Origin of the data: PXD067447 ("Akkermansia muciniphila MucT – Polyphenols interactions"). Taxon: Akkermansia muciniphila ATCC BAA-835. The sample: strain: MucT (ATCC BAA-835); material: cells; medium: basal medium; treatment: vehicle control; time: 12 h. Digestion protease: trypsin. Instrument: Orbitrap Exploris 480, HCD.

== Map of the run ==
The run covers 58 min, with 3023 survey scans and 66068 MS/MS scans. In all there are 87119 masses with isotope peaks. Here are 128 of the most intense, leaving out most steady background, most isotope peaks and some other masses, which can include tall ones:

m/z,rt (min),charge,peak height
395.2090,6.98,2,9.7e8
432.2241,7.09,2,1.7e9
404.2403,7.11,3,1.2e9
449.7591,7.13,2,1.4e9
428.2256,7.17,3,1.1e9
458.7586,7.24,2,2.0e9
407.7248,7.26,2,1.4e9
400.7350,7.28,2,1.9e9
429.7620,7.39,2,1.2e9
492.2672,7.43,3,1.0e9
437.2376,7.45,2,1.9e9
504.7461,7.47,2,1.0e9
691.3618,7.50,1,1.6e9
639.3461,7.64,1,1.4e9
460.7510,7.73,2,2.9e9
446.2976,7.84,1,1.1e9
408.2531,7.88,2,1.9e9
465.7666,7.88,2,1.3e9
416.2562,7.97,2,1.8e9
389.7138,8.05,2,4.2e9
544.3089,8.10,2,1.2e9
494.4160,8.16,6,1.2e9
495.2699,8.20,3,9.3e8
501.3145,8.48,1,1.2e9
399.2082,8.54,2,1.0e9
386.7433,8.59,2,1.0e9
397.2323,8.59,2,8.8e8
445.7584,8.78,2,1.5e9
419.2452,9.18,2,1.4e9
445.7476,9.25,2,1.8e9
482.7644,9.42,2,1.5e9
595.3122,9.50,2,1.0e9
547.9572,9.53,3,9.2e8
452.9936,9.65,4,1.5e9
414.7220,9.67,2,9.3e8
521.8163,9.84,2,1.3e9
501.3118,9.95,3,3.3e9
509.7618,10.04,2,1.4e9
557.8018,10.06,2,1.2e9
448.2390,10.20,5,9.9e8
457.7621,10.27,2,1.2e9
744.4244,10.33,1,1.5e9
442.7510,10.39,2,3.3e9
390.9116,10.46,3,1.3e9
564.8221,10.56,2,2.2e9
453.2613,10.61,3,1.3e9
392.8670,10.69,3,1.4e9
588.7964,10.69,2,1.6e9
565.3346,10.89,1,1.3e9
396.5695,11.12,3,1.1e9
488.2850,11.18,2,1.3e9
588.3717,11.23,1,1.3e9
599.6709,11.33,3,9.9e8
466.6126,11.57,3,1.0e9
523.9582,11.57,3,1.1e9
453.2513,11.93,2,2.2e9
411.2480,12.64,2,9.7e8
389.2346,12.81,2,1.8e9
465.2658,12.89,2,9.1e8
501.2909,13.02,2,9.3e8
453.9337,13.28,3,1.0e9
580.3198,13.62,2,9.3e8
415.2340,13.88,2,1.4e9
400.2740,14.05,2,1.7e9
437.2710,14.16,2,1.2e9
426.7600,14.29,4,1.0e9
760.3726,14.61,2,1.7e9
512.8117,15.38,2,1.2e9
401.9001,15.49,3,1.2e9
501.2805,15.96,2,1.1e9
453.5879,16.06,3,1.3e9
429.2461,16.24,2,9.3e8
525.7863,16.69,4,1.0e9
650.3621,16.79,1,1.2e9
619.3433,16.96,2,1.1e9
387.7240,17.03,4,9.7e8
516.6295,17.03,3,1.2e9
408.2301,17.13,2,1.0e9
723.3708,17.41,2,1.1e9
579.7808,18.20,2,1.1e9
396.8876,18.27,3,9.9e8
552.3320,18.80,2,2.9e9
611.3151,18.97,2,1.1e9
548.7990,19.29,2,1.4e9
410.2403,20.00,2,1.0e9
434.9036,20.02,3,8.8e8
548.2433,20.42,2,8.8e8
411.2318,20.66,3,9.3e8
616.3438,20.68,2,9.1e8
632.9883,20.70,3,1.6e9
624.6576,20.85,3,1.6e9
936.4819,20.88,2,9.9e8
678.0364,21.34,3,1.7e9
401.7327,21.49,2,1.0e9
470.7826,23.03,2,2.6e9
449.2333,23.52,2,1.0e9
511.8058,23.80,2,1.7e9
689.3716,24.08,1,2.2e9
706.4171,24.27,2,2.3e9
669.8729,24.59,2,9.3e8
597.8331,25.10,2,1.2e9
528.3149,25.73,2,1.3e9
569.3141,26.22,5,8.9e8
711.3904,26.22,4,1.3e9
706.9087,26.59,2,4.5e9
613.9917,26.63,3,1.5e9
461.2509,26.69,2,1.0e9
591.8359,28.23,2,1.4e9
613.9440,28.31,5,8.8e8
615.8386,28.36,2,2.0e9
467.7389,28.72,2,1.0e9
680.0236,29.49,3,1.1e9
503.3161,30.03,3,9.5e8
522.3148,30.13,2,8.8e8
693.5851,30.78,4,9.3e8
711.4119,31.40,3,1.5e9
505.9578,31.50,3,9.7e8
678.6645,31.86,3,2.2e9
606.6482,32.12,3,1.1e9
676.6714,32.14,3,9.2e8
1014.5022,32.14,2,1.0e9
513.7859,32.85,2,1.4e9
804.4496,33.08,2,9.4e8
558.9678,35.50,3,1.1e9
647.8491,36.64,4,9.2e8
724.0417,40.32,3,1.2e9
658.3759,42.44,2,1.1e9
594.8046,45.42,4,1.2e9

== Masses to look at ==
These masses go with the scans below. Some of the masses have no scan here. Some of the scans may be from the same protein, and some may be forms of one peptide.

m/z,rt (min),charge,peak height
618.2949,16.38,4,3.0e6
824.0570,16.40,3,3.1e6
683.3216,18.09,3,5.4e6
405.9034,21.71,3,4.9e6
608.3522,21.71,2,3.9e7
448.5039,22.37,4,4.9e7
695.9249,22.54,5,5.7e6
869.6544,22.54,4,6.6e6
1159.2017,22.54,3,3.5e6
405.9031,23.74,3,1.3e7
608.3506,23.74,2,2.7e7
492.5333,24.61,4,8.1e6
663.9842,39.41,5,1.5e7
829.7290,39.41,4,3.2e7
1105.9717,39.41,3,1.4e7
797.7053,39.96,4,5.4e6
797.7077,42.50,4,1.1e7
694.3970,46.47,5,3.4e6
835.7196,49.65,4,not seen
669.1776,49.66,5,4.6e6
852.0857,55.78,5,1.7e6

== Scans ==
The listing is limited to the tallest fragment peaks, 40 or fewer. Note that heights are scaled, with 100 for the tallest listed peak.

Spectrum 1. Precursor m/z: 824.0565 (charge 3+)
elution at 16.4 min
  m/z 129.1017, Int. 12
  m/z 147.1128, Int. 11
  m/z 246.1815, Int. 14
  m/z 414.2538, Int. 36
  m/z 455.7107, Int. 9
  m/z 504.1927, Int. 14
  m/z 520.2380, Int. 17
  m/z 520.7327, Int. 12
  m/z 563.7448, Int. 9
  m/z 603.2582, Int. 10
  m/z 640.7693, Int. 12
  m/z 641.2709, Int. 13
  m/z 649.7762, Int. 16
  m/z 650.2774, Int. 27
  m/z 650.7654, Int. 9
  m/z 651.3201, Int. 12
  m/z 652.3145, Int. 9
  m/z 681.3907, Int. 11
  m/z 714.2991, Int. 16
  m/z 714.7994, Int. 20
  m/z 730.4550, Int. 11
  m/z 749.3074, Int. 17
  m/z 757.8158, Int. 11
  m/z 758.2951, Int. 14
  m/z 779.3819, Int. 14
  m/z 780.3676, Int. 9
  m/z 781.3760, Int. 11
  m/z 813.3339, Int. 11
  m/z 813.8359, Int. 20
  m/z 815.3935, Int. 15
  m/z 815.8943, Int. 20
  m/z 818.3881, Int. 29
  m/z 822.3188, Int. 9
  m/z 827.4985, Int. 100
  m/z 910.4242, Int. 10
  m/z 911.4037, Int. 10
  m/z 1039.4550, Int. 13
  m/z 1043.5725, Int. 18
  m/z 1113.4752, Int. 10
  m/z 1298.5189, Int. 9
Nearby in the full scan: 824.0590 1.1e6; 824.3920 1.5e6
Best match: EHRLDQMESGDESEPGGLKEVK
Estimated confidence: confident, 99%
Ion assignments:
| m/z | ion |
|---|---|
| 147.1128 | y1+ |
| 246.1815 | y2+ |
| 730.4550 | y7+ |
| 827.4985 | y8+ |
| 414.2538 | y8++ |
| 1043.5725 | y10+ |
| 651.3201 | b5+ |
| 779.3819 | b6+ |
| 910.4242 | b7+ |
| 455.7107 | b7++ |
| 1039.4550 | b8+ |
| 520.2380 | b8++ |
| 563.7448 | b9++ |
| 1298.5189 | b11+ |
| 649.7762 | b11++ |
| 714.2991 | b12++ |
| 757.8158 | b13++ |
| 822.3188 | b14++ |
| 129.1017 | y1-H2O+ |
| 640.7693 | b11-H2O++ |
| 641.2709 | b11-NH3++ |
| 749.3074 | b13-NH3++ |
| 813.3339 | b14-H2O++ |
| 813.8359 | b14-NH3++ |
| 818.3881 | precursor-NH3+++ |
| 714.7994 | b12++ M+1 |

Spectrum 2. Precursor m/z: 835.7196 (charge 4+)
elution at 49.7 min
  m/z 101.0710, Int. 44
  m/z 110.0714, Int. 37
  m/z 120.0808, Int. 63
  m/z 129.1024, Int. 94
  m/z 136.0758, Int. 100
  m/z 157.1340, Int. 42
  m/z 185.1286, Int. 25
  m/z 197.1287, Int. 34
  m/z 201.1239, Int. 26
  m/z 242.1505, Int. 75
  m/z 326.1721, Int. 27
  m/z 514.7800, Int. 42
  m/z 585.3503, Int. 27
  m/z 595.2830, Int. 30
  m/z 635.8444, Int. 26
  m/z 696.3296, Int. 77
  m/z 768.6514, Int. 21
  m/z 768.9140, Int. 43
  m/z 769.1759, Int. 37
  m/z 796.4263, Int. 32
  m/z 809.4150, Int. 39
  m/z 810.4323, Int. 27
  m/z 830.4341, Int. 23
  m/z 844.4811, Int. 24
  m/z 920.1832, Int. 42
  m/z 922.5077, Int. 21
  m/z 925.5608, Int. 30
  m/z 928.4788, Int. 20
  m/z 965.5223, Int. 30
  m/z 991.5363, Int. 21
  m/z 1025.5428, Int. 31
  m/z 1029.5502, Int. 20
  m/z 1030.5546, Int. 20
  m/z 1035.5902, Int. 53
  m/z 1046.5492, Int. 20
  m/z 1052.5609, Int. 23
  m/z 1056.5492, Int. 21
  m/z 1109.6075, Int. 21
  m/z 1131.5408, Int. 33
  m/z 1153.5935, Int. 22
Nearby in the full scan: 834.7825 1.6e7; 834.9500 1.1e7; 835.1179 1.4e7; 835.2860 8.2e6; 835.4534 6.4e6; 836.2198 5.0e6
Best match: LALVHDHIEIEPSPIRNKILEIITSFEGR
Estimated confidence: probable, 90%
Ion assignments:
| m/z | ion |
|---|---|
| 595.2830 | y5+ |
| 696.3296 | y6+ |
| 809.4150 | y7+ |
| 922.5077 | y8+ |
| 1035.5902 | y18++ |
| 185.1286 | b2+ |
| 514.7800 | b9++ |
| 635.8444 | b11++ |
| 844.4811 | b22+++ |
| 157.1340 | a2+ |
| 110.0714 | imm. H |
| 120.0808 | imm. F |

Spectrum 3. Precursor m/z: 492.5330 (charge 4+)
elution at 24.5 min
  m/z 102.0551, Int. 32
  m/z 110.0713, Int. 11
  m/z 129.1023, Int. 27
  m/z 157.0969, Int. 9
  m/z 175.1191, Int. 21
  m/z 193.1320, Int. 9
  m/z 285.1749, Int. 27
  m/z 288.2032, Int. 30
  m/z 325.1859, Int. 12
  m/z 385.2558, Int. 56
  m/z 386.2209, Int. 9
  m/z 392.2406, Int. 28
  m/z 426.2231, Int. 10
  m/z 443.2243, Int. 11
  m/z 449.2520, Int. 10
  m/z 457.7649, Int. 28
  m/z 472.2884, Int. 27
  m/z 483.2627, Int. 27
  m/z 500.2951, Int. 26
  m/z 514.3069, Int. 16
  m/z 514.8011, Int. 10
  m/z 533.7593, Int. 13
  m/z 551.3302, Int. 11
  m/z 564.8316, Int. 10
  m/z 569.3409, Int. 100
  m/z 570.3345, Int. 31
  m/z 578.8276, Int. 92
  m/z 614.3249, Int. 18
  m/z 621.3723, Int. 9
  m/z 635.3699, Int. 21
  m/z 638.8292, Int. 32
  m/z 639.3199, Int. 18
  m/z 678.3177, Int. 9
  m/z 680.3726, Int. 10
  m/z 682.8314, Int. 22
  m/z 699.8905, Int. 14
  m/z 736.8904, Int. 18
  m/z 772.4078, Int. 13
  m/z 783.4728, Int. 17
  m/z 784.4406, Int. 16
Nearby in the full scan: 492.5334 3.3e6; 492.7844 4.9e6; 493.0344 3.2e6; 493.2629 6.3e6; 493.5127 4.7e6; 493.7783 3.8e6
Best match: KLALVHDHIEIEPSPIR
Estimated confidence: confident, 99%
Ion assignments:
| m/z | ion |
|---|---|
| 175.1191 | y1+ |
| 288.2032 | y2+ |
| 385.2558 | y3+ |
| 193.1320 | y3++ |
| 472.2884 | y4+ |
| 569.3409 | y5+ |
| 285.1749 | y5++ |
| 457.7649 | b8++ |
| 514.3069 | b9++ |
| 578.8276 | b10++ |
| 386.2209 | b10+++ |
| 635.3699 | b11++ |
| 699.8905 | b12++ |
| 551.3302 | y5-H2O+ |
| 680.3726 | y6-H2O+ |
| 449.2520 | b8-NH3++ |
| 102.0551 | imm. E |
| 110.0713 | imm. H |

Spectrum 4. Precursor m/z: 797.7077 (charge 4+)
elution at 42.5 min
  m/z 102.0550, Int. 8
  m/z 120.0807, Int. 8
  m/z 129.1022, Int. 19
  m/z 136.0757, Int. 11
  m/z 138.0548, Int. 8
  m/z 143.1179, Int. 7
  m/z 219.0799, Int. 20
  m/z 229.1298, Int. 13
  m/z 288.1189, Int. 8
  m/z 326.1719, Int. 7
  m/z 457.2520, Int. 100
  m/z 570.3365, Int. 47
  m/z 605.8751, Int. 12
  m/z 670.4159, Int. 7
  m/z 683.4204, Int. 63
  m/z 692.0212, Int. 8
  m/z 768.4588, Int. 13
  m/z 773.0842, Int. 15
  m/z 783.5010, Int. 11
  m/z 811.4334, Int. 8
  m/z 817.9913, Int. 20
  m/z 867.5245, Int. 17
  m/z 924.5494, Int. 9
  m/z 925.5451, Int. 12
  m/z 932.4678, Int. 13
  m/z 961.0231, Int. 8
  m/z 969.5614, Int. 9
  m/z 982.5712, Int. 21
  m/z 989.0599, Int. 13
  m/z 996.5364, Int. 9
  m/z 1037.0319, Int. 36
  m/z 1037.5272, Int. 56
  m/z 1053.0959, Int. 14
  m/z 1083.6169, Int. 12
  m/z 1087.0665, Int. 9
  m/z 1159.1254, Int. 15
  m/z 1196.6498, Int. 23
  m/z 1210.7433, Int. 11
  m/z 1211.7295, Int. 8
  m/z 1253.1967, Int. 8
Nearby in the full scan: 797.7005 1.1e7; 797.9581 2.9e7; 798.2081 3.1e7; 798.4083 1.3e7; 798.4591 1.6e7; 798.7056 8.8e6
Best match: KLSDILLGEKIPLDVVNEQTGEIIIPANR
Estimated confidence: confident, 99%
Ion assignments:
| m/z | ion |
|---|---|
| 457.2520 | y4+ |
| 229.1298 | y4++ |
| 570.3365 | y5+ |
| 683.4204 | y6+ |
| 925.5451 | y8+ |
| 982.5712 | y9+ |
| 1083.6169 | y10+ |
| 670.4159 | b6+ |
| 783.5010 | b7+ |
| 969.5614 | b9+ |
| 1210.7433 | b11+ |
| 605.8751 | b11++ |
| 768.4588 | b14++ |
| 817.9913 | b15++ |
| 867.5245 | b16++ |
| 924.5494 | b17++ |
| 989.0599 | b18++ |
| 1053.0959 | b19++ |
| 1196.6498 | b22++ |
| 1253.1967 | b23++ |
| 288.1189 | internal-TGE |
| 326.1719 | internal-PLD |
| 102.0550 | imm. E |

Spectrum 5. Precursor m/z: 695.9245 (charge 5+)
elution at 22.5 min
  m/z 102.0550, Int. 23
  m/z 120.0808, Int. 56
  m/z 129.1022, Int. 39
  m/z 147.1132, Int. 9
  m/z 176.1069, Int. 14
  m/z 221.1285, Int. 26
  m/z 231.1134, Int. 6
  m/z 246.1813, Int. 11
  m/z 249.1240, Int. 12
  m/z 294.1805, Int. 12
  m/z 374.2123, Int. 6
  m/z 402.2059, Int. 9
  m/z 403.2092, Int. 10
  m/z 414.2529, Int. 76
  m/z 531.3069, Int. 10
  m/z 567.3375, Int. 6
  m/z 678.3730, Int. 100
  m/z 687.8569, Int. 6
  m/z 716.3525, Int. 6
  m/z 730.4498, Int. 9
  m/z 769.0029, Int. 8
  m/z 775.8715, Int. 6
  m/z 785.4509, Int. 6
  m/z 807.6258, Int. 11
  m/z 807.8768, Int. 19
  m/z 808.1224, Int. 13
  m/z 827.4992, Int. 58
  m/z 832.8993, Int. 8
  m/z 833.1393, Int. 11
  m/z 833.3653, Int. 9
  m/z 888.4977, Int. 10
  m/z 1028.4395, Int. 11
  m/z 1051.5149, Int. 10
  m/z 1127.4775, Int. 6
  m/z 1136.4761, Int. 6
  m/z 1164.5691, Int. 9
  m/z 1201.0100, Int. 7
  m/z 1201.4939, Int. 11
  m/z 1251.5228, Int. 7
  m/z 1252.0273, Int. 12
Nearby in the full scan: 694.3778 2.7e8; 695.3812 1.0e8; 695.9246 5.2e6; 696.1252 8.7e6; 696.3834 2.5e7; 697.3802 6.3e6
Relative to scan 1, the neutral mass is about 1005.44 Da heavier. The peaks in common include that scan's y1+, y2+, y7+, y8+ and y8++.
Best match: FTELDDEREHRLDQMESGDESEPGGLKEVK
Estimated confidence: possible, 60%
Ion assignments:
| m/z | ion |
|---|---|
| 147.1132 | y1+ |
| 246.1813 | y2+ |
| 730.4498 | y7+ |
| 827.4992 | y8+ |
| 414.2529 | y8++ |
| 716.3525 | y14++ |
| 249.1240 | b2+ |
| 129.1022 | y1-H2O+ |
| 231.1134 | b2-H2O+ |
| 1251.5228 | b21-H2O++ |
| 1252.0273 | b21-NH3++ |
| 221.1285 | a2+ |
| 102.0550 | imm. E |
| 120.0808 | imm. F |

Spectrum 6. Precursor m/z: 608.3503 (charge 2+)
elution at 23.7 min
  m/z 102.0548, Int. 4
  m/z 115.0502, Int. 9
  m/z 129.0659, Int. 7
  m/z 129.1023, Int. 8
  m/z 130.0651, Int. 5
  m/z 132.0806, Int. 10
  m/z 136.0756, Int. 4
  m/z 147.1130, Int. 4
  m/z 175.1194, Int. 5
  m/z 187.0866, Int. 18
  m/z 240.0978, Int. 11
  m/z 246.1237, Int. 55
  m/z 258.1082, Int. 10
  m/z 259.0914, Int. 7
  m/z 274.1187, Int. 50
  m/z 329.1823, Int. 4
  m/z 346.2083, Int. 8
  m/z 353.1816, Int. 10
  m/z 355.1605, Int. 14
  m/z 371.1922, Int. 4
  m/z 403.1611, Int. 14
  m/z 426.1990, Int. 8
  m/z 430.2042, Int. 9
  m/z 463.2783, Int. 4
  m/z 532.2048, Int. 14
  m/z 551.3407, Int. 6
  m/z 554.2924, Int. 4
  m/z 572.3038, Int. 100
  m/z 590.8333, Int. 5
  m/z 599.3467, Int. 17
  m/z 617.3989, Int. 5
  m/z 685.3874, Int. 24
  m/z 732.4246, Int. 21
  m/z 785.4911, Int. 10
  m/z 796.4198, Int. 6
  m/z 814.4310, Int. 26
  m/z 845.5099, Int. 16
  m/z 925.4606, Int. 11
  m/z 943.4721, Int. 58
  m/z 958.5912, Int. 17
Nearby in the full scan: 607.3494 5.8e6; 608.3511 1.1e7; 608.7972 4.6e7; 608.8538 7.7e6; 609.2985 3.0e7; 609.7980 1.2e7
Best match: EQLIDQLTKK
Estimated confidence: confident, 99%
Ion assignments:
| m/z | ion |
|---|---|
| 147.1130 | y1+ |
| 617.3989 | y5+ |
| 732.4246 | y6+ |
| 845.5099 | y7+ |
| 958.5912 | y8+ |
| 258.1082 | b2+ |
| 371.1922 | b3+ |
| 129.1023 | y1-H2O+ |
| 240.0978 | b2-H2O+ |
| 353.1816 | b3-H2O+ |
| 102.0548 | a1+ |
| 599.3467 | precursor-H2O++ |
Likely co-fragmented peptide: SWEEIPEQAK (2+), giving b2+ 274.1187, y3+ 346.2083, b3+ 403.1611, b4+ 532.2048, y5+ 572.3038, y6+ 685.3874, y7+ 814.4310, y8+ 943.4721

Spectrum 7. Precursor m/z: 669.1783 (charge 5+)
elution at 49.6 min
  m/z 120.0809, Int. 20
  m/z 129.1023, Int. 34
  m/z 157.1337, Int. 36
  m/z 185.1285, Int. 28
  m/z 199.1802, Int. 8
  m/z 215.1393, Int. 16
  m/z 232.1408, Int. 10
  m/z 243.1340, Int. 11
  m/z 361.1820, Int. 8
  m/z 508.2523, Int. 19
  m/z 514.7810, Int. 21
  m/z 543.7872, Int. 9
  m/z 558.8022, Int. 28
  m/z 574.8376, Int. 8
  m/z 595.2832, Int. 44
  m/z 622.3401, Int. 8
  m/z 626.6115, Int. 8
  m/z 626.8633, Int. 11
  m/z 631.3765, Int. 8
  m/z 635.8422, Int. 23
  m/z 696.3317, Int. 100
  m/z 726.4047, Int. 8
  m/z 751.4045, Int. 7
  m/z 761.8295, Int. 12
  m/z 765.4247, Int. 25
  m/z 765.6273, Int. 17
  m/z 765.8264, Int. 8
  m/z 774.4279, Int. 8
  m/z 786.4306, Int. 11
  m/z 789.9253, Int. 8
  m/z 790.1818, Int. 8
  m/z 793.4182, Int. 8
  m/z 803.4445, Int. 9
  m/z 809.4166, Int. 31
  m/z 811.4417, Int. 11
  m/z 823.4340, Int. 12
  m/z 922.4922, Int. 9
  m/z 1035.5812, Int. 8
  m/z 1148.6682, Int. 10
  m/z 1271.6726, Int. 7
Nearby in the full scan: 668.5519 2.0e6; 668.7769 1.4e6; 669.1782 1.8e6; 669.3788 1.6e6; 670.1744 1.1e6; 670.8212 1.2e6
Best match: LALVHDHIEIEPSPIRNKILEIITSFEGR as its M+2 isotope
Estimated confidence: probable, 90%
Ion assignments:
| m/z | ion |
|---|---|
| 232.1408 | y2+ |
| 361.1820 | y3+ |
| 508.2523 | y4+ |
| 595.2832 | y5+ |
| 696.3317 | y6+ |
| 809.4166 | y7+ |
| 922.4922 | y8+ |
| 1035.5812 | y18++ |
| 185.1285 | b2+ |
| 786.4306 | b7+ |
| 514.7810 | b9++ |
| 635.8422 | b11++ |
| 157.1337 | a2+ |
| 215.1393 | internal-IT |
| 243.1340 | internal-IE |
| 120.0809 | imm. F |

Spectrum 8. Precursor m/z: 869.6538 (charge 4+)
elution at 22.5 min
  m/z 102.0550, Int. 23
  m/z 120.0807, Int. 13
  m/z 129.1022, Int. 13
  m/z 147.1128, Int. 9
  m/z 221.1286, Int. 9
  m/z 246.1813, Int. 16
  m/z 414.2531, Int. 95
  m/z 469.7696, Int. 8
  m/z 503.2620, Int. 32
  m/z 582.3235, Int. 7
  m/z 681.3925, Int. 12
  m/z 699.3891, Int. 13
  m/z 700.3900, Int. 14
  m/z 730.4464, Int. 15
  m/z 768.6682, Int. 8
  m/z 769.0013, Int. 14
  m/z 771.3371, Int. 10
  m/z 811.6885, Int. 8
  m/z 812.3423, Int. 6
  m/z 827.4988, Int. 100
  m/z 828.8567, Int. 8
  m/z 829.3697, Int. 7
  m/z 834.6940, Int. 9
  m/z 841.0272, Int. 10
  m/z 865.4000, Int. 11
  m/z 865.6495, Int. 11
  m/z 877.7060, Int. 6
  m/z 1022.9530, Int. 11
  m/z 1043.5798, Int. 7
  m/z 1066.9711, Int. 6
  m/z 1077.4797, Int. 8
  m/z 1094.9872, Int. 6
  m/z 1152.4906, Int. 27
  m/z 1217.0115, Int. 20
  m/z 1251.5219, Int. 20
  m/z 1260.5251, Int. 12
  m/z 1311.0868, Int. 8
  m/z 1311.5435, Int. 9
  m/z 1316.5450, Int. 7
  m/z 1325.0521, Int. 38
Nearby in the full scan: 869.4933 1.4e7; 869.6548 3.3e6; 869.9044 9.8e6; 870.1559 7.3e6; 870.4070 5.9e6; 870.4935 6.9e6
Compared with scan 1, this peptide measures about 1005.44 Da heavier. Shared peaks include that scan's y1+, y2+, y7+, y8+, y8++ and y10+. Moved by the same mass, divided by the ion's charge: that scan's b8++ to 1022.9530 (b16++ here), b11++ to 1152.4906 (b19++ here), b12++ to 1217.0115 (b20++ here), b13++ to 1260.5251 (b21++ here), b14++ to 1325.0521 (b22++ here).
Best match: FTELDDEREHRLDQMESGDESEPGGLKEVK
Estimated confidence: probable, 90%
Ion assignments:
| m/z | ion |
|---|---|
| 147.1128 | y1+ |
| 246.1813 | y2+ |
| 730.4464 | y7+ |
| 827.4988 | y8+ |
| 414.2531 | y8++ |
| 1043.5798 | y10+ |
| 1022.9530 | b16++ |
| 1094.9872 | b18++ |
| 1152.4906 | b19++ |
| 768.6682 | b19+++ |
| 1217.0115 | b20++ |
| 811.6885 | b20+++ |
| 1260.5251 | b21++ |
| 1325.0521 | b22++ |
| 1077.4797 | b28+++ |
| 129.1022 | y1-H2O+ |
| 469.7696 | y9-H2O++ |
| 1251.5219 | b21-H2O++ |
| 1316.5450 | b22-NH3++ |
| 221.1286 | a2+ |
| 865.4000 | precursor-NH3++++ |
| 582.3235 | internal-PGGLKE |
| 102.0550 | imm. E |
| 120.0807 | imm. F |
| 769.0013 | b19+++ M+1 |
| 865.6495 | precursor-NH3++++ M+1 |

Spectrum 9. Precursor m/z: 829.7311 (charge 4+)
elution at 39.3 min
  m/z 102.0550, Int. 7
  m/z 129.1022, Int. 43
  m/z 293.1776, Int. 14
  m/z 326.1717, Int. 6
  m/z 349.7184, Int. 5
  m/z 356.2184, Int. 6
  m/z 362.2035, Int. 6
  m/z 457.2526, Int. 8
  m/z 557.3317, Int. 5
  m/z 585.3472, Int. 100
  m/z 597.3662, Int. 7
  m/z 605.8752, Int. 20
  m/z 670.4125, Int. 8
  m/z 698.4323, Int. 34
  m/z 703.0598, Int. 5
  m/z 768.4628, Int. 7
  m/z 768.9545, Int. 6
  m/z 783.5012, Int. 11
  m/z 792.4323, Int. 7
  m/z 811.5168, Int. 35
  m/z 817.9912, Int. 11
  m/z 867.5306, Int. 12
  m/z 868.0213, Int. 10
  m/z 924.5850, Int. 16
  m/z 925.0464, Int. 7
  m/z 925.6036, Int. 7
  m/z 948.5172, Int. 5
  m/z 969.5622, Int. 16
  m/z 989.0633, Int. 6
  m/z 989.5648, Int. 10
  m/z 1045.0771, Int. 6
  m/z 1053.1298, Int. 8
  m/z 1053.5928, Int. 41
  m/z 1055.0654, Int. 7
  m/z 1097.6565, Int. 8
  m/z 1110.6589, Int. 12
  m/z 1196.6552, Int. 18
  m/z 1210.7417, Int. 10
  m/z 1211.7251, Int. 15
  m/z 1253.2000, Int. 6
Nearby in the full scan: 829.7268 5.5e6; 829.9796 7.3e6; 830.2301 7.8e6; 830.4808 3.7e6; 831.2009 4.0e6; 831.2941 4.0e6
Relative to scan 4, the neutral mass is about 128.09 Da heavier. Shared peaks include that scan's b11+, b11++, b14++, b15++, b16++, b18++, b22++ and b23++. Shifted by that mass, divided by the ion's charge: that scan's y4+ to 585.3472 (y5+ here), y4++ to 293.1776 (y5++ here), y5+ to 698.4323 (y6+ here), y6+ to 811.5168 (y7+ here), y9+ to 1110.6589 (y10+ here).
Best match: KLSDILLGEKIPLDVVNEQTGEIIIPANRK
Estimated confidence: confident, 99%
Ion assignments:
| m/z | ion |
|---|---|
| 585.3472 | y5+ |
| 293.1776 | y5++ |
| 698.4323 | y6+ |
| 349.7184 | y6++ |
| 811.5168 | y7+ |
| 1110.6589 | y10+ |
| 1211.7251 | y11+ |
| 948.5172 | y17++ |
| 1053.5928 | y19++ |
| 557.3317 | b5+ |
| 670.4125 | b6+ |
| 783.5012 | b7+ |
| 969.5622 | b9+ |
| 1097.6565 | b10+ |
| 1210.7417 | b11+ |
| 605.8752 | b11++ |
| 768.4628 | b14++ |
| 817.9912 | b15++ |
| 867.5306 | b16++ |
| 989.0633 | b18++ |
| 1196.6552 | b22++ |
| 1253.2000 | b23++ |
| 129.1022 | y1-H2O+ |
| 1045.0771 | y19-NH3++ |
| 597.3662 | b11-NH3++ |
| 326.1717 | internal-PLD |
| 356.2184 | internal-EII |
| 102.0550 | imm. E |
| 989.5648 | b18++ M+1 |

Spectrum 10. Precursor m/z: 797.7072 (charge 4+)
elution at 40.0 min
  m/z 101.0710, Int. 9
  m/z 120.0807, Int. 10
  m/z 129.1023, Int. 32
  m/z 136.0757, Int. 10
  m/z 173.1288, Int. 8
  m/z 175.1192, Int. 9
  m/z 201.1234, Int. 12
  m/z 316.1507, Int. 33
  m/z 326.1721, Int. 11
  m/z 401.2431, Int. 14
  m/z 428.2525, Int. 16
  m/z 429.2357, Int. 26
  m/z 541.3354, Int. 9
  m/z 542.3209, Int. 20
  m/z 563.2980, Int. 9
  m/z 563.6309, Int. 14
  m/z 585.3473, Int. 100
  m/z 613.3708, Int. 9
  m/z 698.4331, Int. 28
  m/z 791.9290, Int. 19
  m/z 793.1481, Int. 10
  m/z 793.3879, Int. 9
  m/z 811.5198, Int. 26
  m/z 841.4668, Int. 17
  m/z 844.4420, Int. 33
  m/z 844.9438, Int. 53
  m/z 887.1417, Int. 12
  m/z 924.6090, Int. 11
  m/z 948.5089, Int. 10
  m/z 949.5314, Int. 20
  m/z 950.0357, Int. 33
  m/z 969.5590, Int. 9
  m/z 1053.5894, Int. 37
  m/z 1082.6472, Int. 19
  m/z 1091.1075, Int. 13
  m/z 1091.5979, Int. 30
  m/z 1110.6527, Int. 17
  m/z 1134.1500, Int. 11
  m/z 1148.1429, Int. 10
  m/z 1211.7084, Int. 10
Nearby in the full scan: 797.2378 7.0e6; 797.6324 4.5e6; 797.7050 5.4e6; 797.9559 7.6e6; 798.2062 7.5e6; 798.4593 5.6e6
Compared with scan 9, the neutral mass is about 128.10 Da lighter. Recurring here: scan 9's y5+, y6+, y7+, y10+, y11+, y17++ and y19++. Moved by the same mass: scan 9's b5+ to 429.2357 (b4+ here), b6+ to 542.3209 (b5+ here), b9+ to 841.4668 (b8+ here), b10+ to 969.5590 (b9+ here), b11+ to 1082.6472 (b10+ here).
Best match: LSDILLGEKIPLDVVNEQTGEIIIPANRK
Estimated confidence: confident, 99%
Ion assignments:
| m/z | ion |
|---|---|
| 585.3473 | y5+ |
| 698.4331 | y6+ |
| 811.5198 | y7+ |
| 924.6090 | y8+ |
| 1110.6527 | y10+ |
| 1211.7084 | y11+ |
| 791.9290 | y14++ |
| 948.5089 | y17++ |
| 1053.5894 | y19++ |
| 201.1234 | b2+ |
| 316.1507 | b3+ |
| 429.2357 | b4+ |
| 542.3209 | b5+ |
| 841.4668 | b8+ |
| 969.5590 | b9+ |
| 1082.6472 | b10+ |
| 129.1023 | y1-H2O+ |
| 173.1288 | a2+ |
| 401.2431 | a4+ |
| 326.1721 | internal-PLD |
| 428.2525 | internal-LGEK |
| 101.0710 | imm. Q |

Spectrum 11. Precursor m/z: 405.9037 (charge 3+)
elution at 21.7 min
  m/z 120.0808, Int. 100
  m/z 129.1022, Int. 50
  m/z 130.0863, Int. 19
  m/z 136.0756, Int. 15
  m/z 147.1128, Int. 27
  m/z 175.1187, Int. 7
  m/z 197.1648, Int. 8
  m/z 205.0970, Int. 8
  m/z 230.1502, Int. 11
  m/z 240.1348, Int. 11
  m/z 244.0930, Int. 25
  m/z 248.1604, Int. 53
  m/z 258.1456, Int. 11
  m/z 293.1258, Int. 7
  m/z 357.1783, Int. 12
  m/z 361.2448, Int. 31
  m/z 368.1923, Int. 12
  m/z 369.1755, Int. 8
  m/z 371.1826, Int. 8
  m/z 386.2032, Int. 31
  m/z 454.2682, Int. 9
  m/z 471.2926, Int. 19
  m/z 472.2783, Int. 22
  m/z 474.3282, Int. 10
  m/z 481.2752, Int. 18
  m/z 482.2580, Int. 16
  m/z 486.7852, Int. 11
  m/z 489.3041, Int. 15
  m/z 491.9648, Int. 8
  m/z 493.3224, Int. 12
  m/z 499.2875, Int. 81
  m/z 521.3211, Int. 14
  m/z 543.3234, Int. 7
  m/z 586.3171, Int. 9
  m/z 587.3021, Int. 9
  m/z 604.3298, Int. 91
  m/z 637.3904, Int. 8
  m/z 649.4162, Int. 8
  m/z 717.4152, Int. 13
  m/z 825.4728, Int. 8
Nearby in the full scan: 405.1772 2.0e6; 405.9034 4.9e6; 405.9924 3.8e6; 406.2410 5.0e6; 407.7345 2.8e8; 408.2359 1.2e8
Best match: KEQLIDQLTK
Estimated confidence: confident, 99%
Ion assignments:
| m/z | ion |
|---|---|
| 147.1128 | y1+ |
| 248.1604 | y2+ |
| 361.2448 | y3+ |
| 489.3041 | y4+ |
| 604.3298 | y5+ |
| 717.4152 | y6+ |
| 258.1456 | b2+ |
| 386.2032 | b3+ |
| 499.2875 | b4+ |
| 129.1022 | y1-H2O+ |
| 130.0863 | y1-NH3+ |
| 471.2926 | y4-H2O+ |
| 472.2783 | y4-NH3+ |
| 586.3171 | y5-H2O+ |
| 587.3021 | y5-NH3+ |
| 240.1348 | b2-H2O+ |
| 368.1923 | b3-H2O+ |
| 369.1755 | b3-NH3+ |
| 481.2752 | b4-H2O+ |
| 482.2580 | b4-NH3+ |
| 230.1502 | a2+ |
| 244.0930 | internal-DQ |
| 357.1783 | internal-IDQ |

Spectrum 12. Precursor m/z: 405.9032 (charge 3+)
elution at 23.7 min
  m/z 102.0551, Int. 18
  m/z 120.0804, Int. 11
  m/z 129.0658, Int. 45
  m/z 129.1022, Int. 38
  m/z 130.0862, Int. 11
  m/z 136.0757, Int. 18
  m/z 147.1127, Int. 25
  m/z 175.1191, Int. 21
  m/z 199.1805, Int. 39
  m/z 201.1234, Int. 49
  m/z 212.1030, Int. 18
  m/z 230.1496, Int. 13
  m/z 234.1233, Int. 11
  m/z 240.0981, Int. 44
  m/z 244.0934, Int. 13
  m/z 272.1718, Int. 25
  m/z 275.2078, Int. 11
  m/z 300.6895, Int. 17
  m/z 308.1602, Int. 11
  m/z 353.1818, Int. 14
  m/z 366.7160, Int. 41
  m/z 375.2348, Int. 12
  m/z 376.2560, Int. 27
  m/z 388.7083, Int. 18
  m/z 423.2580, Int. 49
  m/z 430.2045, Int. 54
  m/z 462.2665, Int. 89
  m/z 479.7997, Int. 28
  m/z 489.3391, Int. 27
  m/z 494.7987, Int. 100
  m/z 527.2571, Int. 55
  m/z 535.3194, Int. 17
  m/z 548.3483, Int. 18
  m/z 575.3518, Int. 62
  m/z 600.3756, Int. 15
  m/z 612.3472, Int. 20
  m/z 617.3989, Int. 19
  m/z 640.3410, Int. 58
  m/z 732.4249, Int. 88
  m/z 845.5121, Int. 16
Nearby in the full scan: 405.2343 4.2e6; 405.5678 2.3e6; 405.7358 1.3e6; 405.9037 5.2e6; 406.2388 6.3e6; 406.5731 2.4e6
The same neutral mass as scan 6, in a different charge state and at about the same time. Recurring here: scan 6's y1+, y5+, y6+ and y7+.
Best match: EQLIDQLTKK
Estimated confidence: confident, 99%
Ion assignments:
| m/z | ion |
|---|---|
| 147.1127 | y1+ |
| 275.2078 | y2+ |
| 376.2560 | y3+ |
| 489.3391 | y4+ |
| 617.3989 | y5+ |
| 732.4249 | y6+ |
| 366.7160 | y6++ |
| 845.5121 | y7+ |
| 423.2580 | y7++ |
| 479.7997 | y8++ |
| 129.1022 | y1-H2O+ |
| 130.0862 | y1-NH3+ |
| 600.3756 | y5-NH3+ |
| 300.6895 | y5-NH3++ |
| 535.3194 | y9-NH3++ |
| 240.0981 | b2-H2O+ |
| 353.1818 | b3-H2O+ |
| 102.0551 | a1+ |

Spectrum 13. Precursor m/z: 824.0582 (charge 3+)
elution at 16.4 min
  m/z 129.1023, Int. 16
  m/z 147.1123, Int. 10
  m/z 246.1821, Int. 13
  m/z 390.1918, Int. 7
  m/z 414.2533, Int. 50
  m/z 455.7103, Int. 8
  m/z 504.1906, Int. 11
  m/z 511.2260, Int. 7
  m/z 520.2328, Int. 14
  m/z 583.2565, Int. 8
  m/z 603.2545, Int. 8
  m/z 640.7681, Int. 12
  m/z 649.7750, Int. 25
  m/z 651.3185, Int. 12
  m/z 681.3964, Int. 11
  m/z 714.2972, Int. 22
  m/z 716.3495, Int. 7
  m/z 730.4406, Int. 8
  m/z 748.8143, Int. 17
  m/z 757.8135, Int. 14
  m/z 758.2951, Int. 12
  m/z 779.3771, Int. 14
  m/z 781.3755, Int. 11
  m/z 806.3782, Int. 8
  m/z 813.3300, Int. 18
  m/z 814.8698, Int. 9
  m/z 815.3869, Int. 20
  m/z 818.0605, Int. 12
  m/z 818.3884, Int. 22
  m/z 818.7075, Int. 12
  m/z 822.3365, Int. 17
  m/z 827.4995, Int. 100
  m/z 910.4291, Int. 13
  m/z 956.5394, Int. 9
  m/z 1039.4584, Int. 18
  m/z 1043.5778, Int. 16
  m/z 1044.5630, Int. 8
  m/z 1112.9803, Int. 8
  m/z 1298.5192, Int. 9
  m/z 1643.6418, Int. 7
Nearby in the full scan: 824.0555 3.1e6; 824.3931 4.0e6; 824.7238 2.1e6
The same precursor as scan 1 and at about the same time. Recurring here: that scan's b13++, b14++, y1+, y2+, y7+, y8+, y8++ and y10+.
Best match: EHRLDQMESGDESEPGGLKEVK
Estimated confidence: confident, 98%
Ion assignments:
| m/z | ion |
|---|---|
| 147.1123 | y1+ |
| 246.1821 | y2+ |
| 730.4406 | y7+ |
| 827.4995 | y8+ |
| 414.2533 | y8++ |
| 956.5394 | y9+ |
| 1043.5778 | y10+ |
| 716.3495 | y14++ |
| 651.3185 | b5+ |
| 779.3771 | b6+ |
| 390.1918 | b6++ |
| 910.4291 | b7+ |
| 455.7103 | b7++ |
| 1039.4584 | b8+ |
| 520.2328 | b8++ |
| 1298.5192 | b11+ |
| 649.7750 | b11++ |
| 714.2972 | b12++ |
| 757.8135 | b13++ |
| 1643.6418 | b14+ |
| 822.3365 | b14++ |
| 1112.9803 | b20++ |
| 129.1023 | y1-H2O+ |
| 511.2260 | b8-H2O++ |
| 583.2565 | b10-H2O++ |
| 640.7681 | b11-H2O++ |
| 748.8143 | b13-H2O++ |
| 813.3300 | b14-H2O++ |
| 818.0605 | precursor-H2O+++ |
| 818.3884 | precursor-NH3+++ |

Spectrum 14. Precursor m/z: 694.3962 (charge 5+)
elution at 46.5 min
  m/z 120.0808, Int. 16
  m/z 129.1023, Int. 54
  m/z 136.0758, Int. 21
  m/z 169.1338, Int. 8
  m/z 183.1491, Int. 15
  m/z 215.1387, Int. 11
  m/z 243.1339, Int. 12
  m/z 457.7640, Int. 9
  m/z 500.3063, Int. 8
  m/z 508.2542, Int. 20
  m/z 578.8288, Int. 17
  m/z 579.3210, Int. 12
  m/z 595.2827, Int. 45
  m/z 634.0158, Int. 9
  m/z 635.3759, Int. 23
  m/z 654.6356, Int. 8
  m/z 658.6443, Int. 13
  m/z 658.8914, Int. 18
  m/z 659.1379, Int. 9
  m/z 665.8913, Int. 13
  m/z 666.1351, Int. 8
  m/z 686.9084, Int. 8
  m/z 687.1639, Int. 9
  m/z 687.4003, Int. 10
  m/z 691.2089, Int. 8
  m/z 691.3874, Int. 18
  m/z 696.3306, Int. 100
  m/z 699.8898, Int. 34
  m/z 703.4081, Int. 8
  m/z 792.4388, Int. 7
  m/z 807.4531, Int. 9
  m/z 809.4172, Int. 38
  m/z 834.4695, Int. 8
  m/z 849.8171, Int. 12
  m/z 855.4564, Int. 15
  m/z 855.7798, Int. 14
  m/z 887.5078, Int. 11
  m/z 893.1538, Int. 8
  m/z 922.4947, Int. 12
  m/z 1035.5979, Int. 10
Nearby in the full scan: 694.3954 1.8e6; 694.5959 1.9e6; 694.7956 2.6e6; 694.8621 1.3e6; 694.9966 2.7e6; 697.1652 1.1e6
Relative to scan 2, the neutral mass is about 128.10 Da heavier. The peaks in common include that scan's y5+, y6+, y7+, y8+ and y18++. Shifted by that mass, divided by the ion's charge: that scan's b9++ to 578.8288 (b10++ here), b11++ to 699.8898 (b12++ here).
Best match: KLALVHDHIEIEPSPIRNKILEIITSFEGR
Estimated confidence: probable, 90%
Ion assignments:
| m/z | ion |
|---|---|
| 508.2542 | y4+ |
| 595.2827 | y5+ |
| 696.3306 | y6+ |
| 809.4172 | y7+ |
| 922.4947 | y8+ |
| 703.4081 | y12++ |
| 1035.5979 | y18++ |
| 457.7640 | b8++ |
| 578.8288 | b10++ |
| 635.3759 | b11++ |
| 699.8898 | b12++ |
| 691.3874 | b12-NH3++ |
| 215.1387 | internal-IT |
| 243.1339 | internal-IE |
| 120.0808 | imm. F |

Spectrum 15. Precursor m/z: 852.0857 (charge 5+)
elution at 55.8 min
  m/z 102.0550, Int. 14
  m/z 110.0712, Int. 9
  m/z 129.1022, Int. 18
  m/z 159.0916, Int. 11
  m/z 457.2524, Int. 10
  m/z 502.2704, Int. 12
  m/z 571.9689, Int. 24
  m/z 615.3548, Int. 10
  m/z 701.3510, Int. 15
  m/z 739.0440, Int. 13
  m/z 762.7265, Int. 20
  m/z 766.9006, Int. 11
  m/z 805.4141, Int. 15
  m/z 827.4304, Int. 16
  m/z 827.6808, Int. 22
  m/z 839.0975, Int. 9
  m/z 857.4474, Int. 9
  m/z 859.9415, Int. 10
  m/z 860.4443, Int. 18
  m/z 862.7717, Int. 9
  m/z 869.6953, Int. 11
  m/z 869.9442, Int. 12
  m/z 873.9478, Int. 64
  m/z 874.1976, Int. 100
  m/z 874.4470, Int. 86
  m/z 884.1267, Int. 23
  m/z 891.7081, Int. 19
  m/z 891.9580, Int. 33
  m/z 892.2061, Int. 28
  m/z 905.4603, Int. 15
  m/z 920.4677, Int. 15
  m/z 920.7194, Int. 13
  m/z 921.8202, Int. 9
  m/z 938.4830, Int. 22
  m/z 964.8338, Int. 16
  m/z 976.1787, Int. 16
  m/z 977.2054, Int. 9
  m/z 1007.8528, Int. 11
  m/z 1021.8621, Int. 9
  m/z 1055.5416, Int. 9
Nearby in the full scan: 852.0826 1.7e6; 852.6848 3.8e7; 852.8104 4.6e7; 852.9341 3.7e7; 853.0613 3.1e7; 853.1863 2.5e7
Best match: EQLIDQLTKKLSDILLGEKIPLDVVNEQTGEIIIPANR
Estimated confidence: possible, 60%
Ion assignments:
| m/z | ion |
|---|---|
| 457.2524 | y4+ |
| 102.0550 | a1+ |

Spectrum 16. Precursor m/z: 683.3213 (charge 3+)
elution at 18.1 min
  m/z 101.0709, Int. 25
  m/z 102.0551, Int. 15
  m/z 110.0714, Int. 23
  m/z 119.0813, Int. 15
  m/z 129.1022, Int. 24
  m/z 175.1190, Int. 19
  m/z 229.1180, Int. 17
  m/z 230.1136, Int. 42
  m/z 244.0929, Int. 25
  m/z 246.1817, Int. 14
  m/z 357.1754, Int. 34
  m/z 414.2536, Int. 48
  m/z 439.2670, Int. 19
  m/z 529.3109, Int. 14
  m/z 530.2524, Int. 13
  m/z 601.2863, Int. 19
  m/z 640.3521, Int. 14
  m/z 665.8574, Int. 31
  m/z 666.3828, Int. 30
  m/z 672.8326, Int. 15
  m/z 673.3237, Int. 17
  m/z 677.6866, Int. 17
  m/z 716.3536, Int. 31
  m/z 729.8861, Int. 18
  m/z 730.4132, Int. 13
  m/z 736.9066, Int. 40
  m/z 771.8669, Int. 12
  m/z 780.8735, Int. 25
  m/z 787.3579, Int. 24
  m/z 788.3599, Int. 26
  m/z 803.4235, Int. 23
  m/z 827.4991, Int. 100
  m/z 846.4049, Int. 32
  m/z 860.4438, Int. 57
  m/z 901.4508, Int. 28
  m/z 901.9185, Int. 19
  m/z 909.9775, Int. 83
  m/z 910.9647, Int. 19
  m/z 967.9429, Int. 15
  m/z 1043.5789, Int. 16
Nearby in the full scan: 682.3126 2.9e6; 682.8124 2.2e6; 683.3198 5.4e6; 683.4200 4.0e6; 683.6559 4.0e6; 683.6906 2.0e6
Relative to scan 1, this peptide measures about 422.21 Da lighter. The peaks in common include scan 1's y2+, y8+, y8++ and y10+. Shifted by that mass: that scan's b5+ to 229.1180 (b2+ here), b6+ to 357.1754 (b3+ here).
Best match: LDQMESGDESEPGGLKEVK
Estimated confidence: confident, 99%
Ion assignments:
| m/z | ion |
|---|---|
| 246.1817 | y2+ |
| 827.4991 | y8+ |
| 414.2536 | y8++ |
| 1043.5789 | y10+ |
| 672.8326 | y13++ |
| 716.3536 | y14++ |
| 780.8735 | y15++ |
| 846.4049 | y16++ |
| 967.9429 | y18++ |
| 229.1180 | b2+ |
| 357.1754 | b3+ |
| 129.1022 | y1-H2O+ |
| 771.8669 | y15-H2O++ |
| 901.9185 | y17-NH3++ |
| 101.0709 | imm. Q |
| 102.0551 | imm. E |

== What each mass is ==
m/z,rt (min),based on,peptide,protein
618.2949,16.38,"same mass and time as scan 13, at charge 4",EHRLDQMESGDESEPGGLKEVK,rpoB
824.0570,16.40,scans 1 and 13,EHRLDQMESGDESEPGGLKEVK,rpoB
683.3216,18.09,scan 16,LDQMESGDESEPGGLKEVK,rpoB
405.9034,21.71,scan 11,KEQLIDQLTK,rpoB
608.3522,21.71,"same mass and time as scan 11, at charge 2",KEQLIDQLTK,rpoB
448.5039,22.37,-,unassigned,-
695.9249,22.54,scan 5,FTELDDEREHRLDQMESGDESEPGGLKEVK (uncertain),"rpoB, if the peptide is right"
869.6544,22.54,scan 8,FTELDDEREHRLDQMESGDESEPGGLKEVK,rpoB
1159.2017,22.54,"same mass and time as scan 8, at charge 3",FTELDDEREHRLDQMESGDESEPGGLKEVK,rpoB
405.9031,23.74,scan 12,EQLIDQLTKK,rpoB
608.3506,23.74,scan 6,EQLIDQLTKK,rpoB
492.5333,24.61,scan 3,KLALVHDHIEIEPSPIR,rpoB
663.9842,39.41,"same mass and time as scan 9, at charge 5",KLSDILLGEKIPLDVVNEQTGEIIIPANRK,rpoB
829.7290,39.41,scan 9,KLSDILLGEKIPLDVVNEQTGEIIIPANRK,rpoB
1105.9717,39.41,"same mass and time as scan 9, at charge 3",KLSDILLGEKIPLDVVNEQTGEIIIPANRK,rpoB
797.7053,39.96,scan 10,LSDILLGEKIPLDVVNEQTGEIIIPANRK,rpoB
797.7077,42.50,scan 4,KLSDILLGEKIPLDVVNEQTGEIIIPANR,rpoB
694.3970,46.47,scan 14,KLALVHDHIEIEPSPIRNKILEIITSFEGR,rpoB
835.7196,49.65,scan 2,LALVHDHIEIEPSPIRNKILEIITSFEGR,rpoB
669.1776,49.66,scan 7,LALVHDHIEIEPSPIRNKILEIITSFEGR as its M+2 isotope,rpoB
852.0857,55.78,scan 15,EQLIDQLTKKLSDILLGEKIPLDVVNEQTGEIIIPANR (uncertain),"rpoB, if the peptide is right"

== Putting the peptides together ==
- Scans 1, 2, 3, 4, 6, 7, 8, 9, 10, 11, 12, 13, 14 and 16: 11 peptides of DNA-directed RNA polymerase subunit beta (rpoB, B2UQY2). These scans cover residues 915-954 and 962-1021 of its 1312 residues. Scans 5 and 15 may belong here too.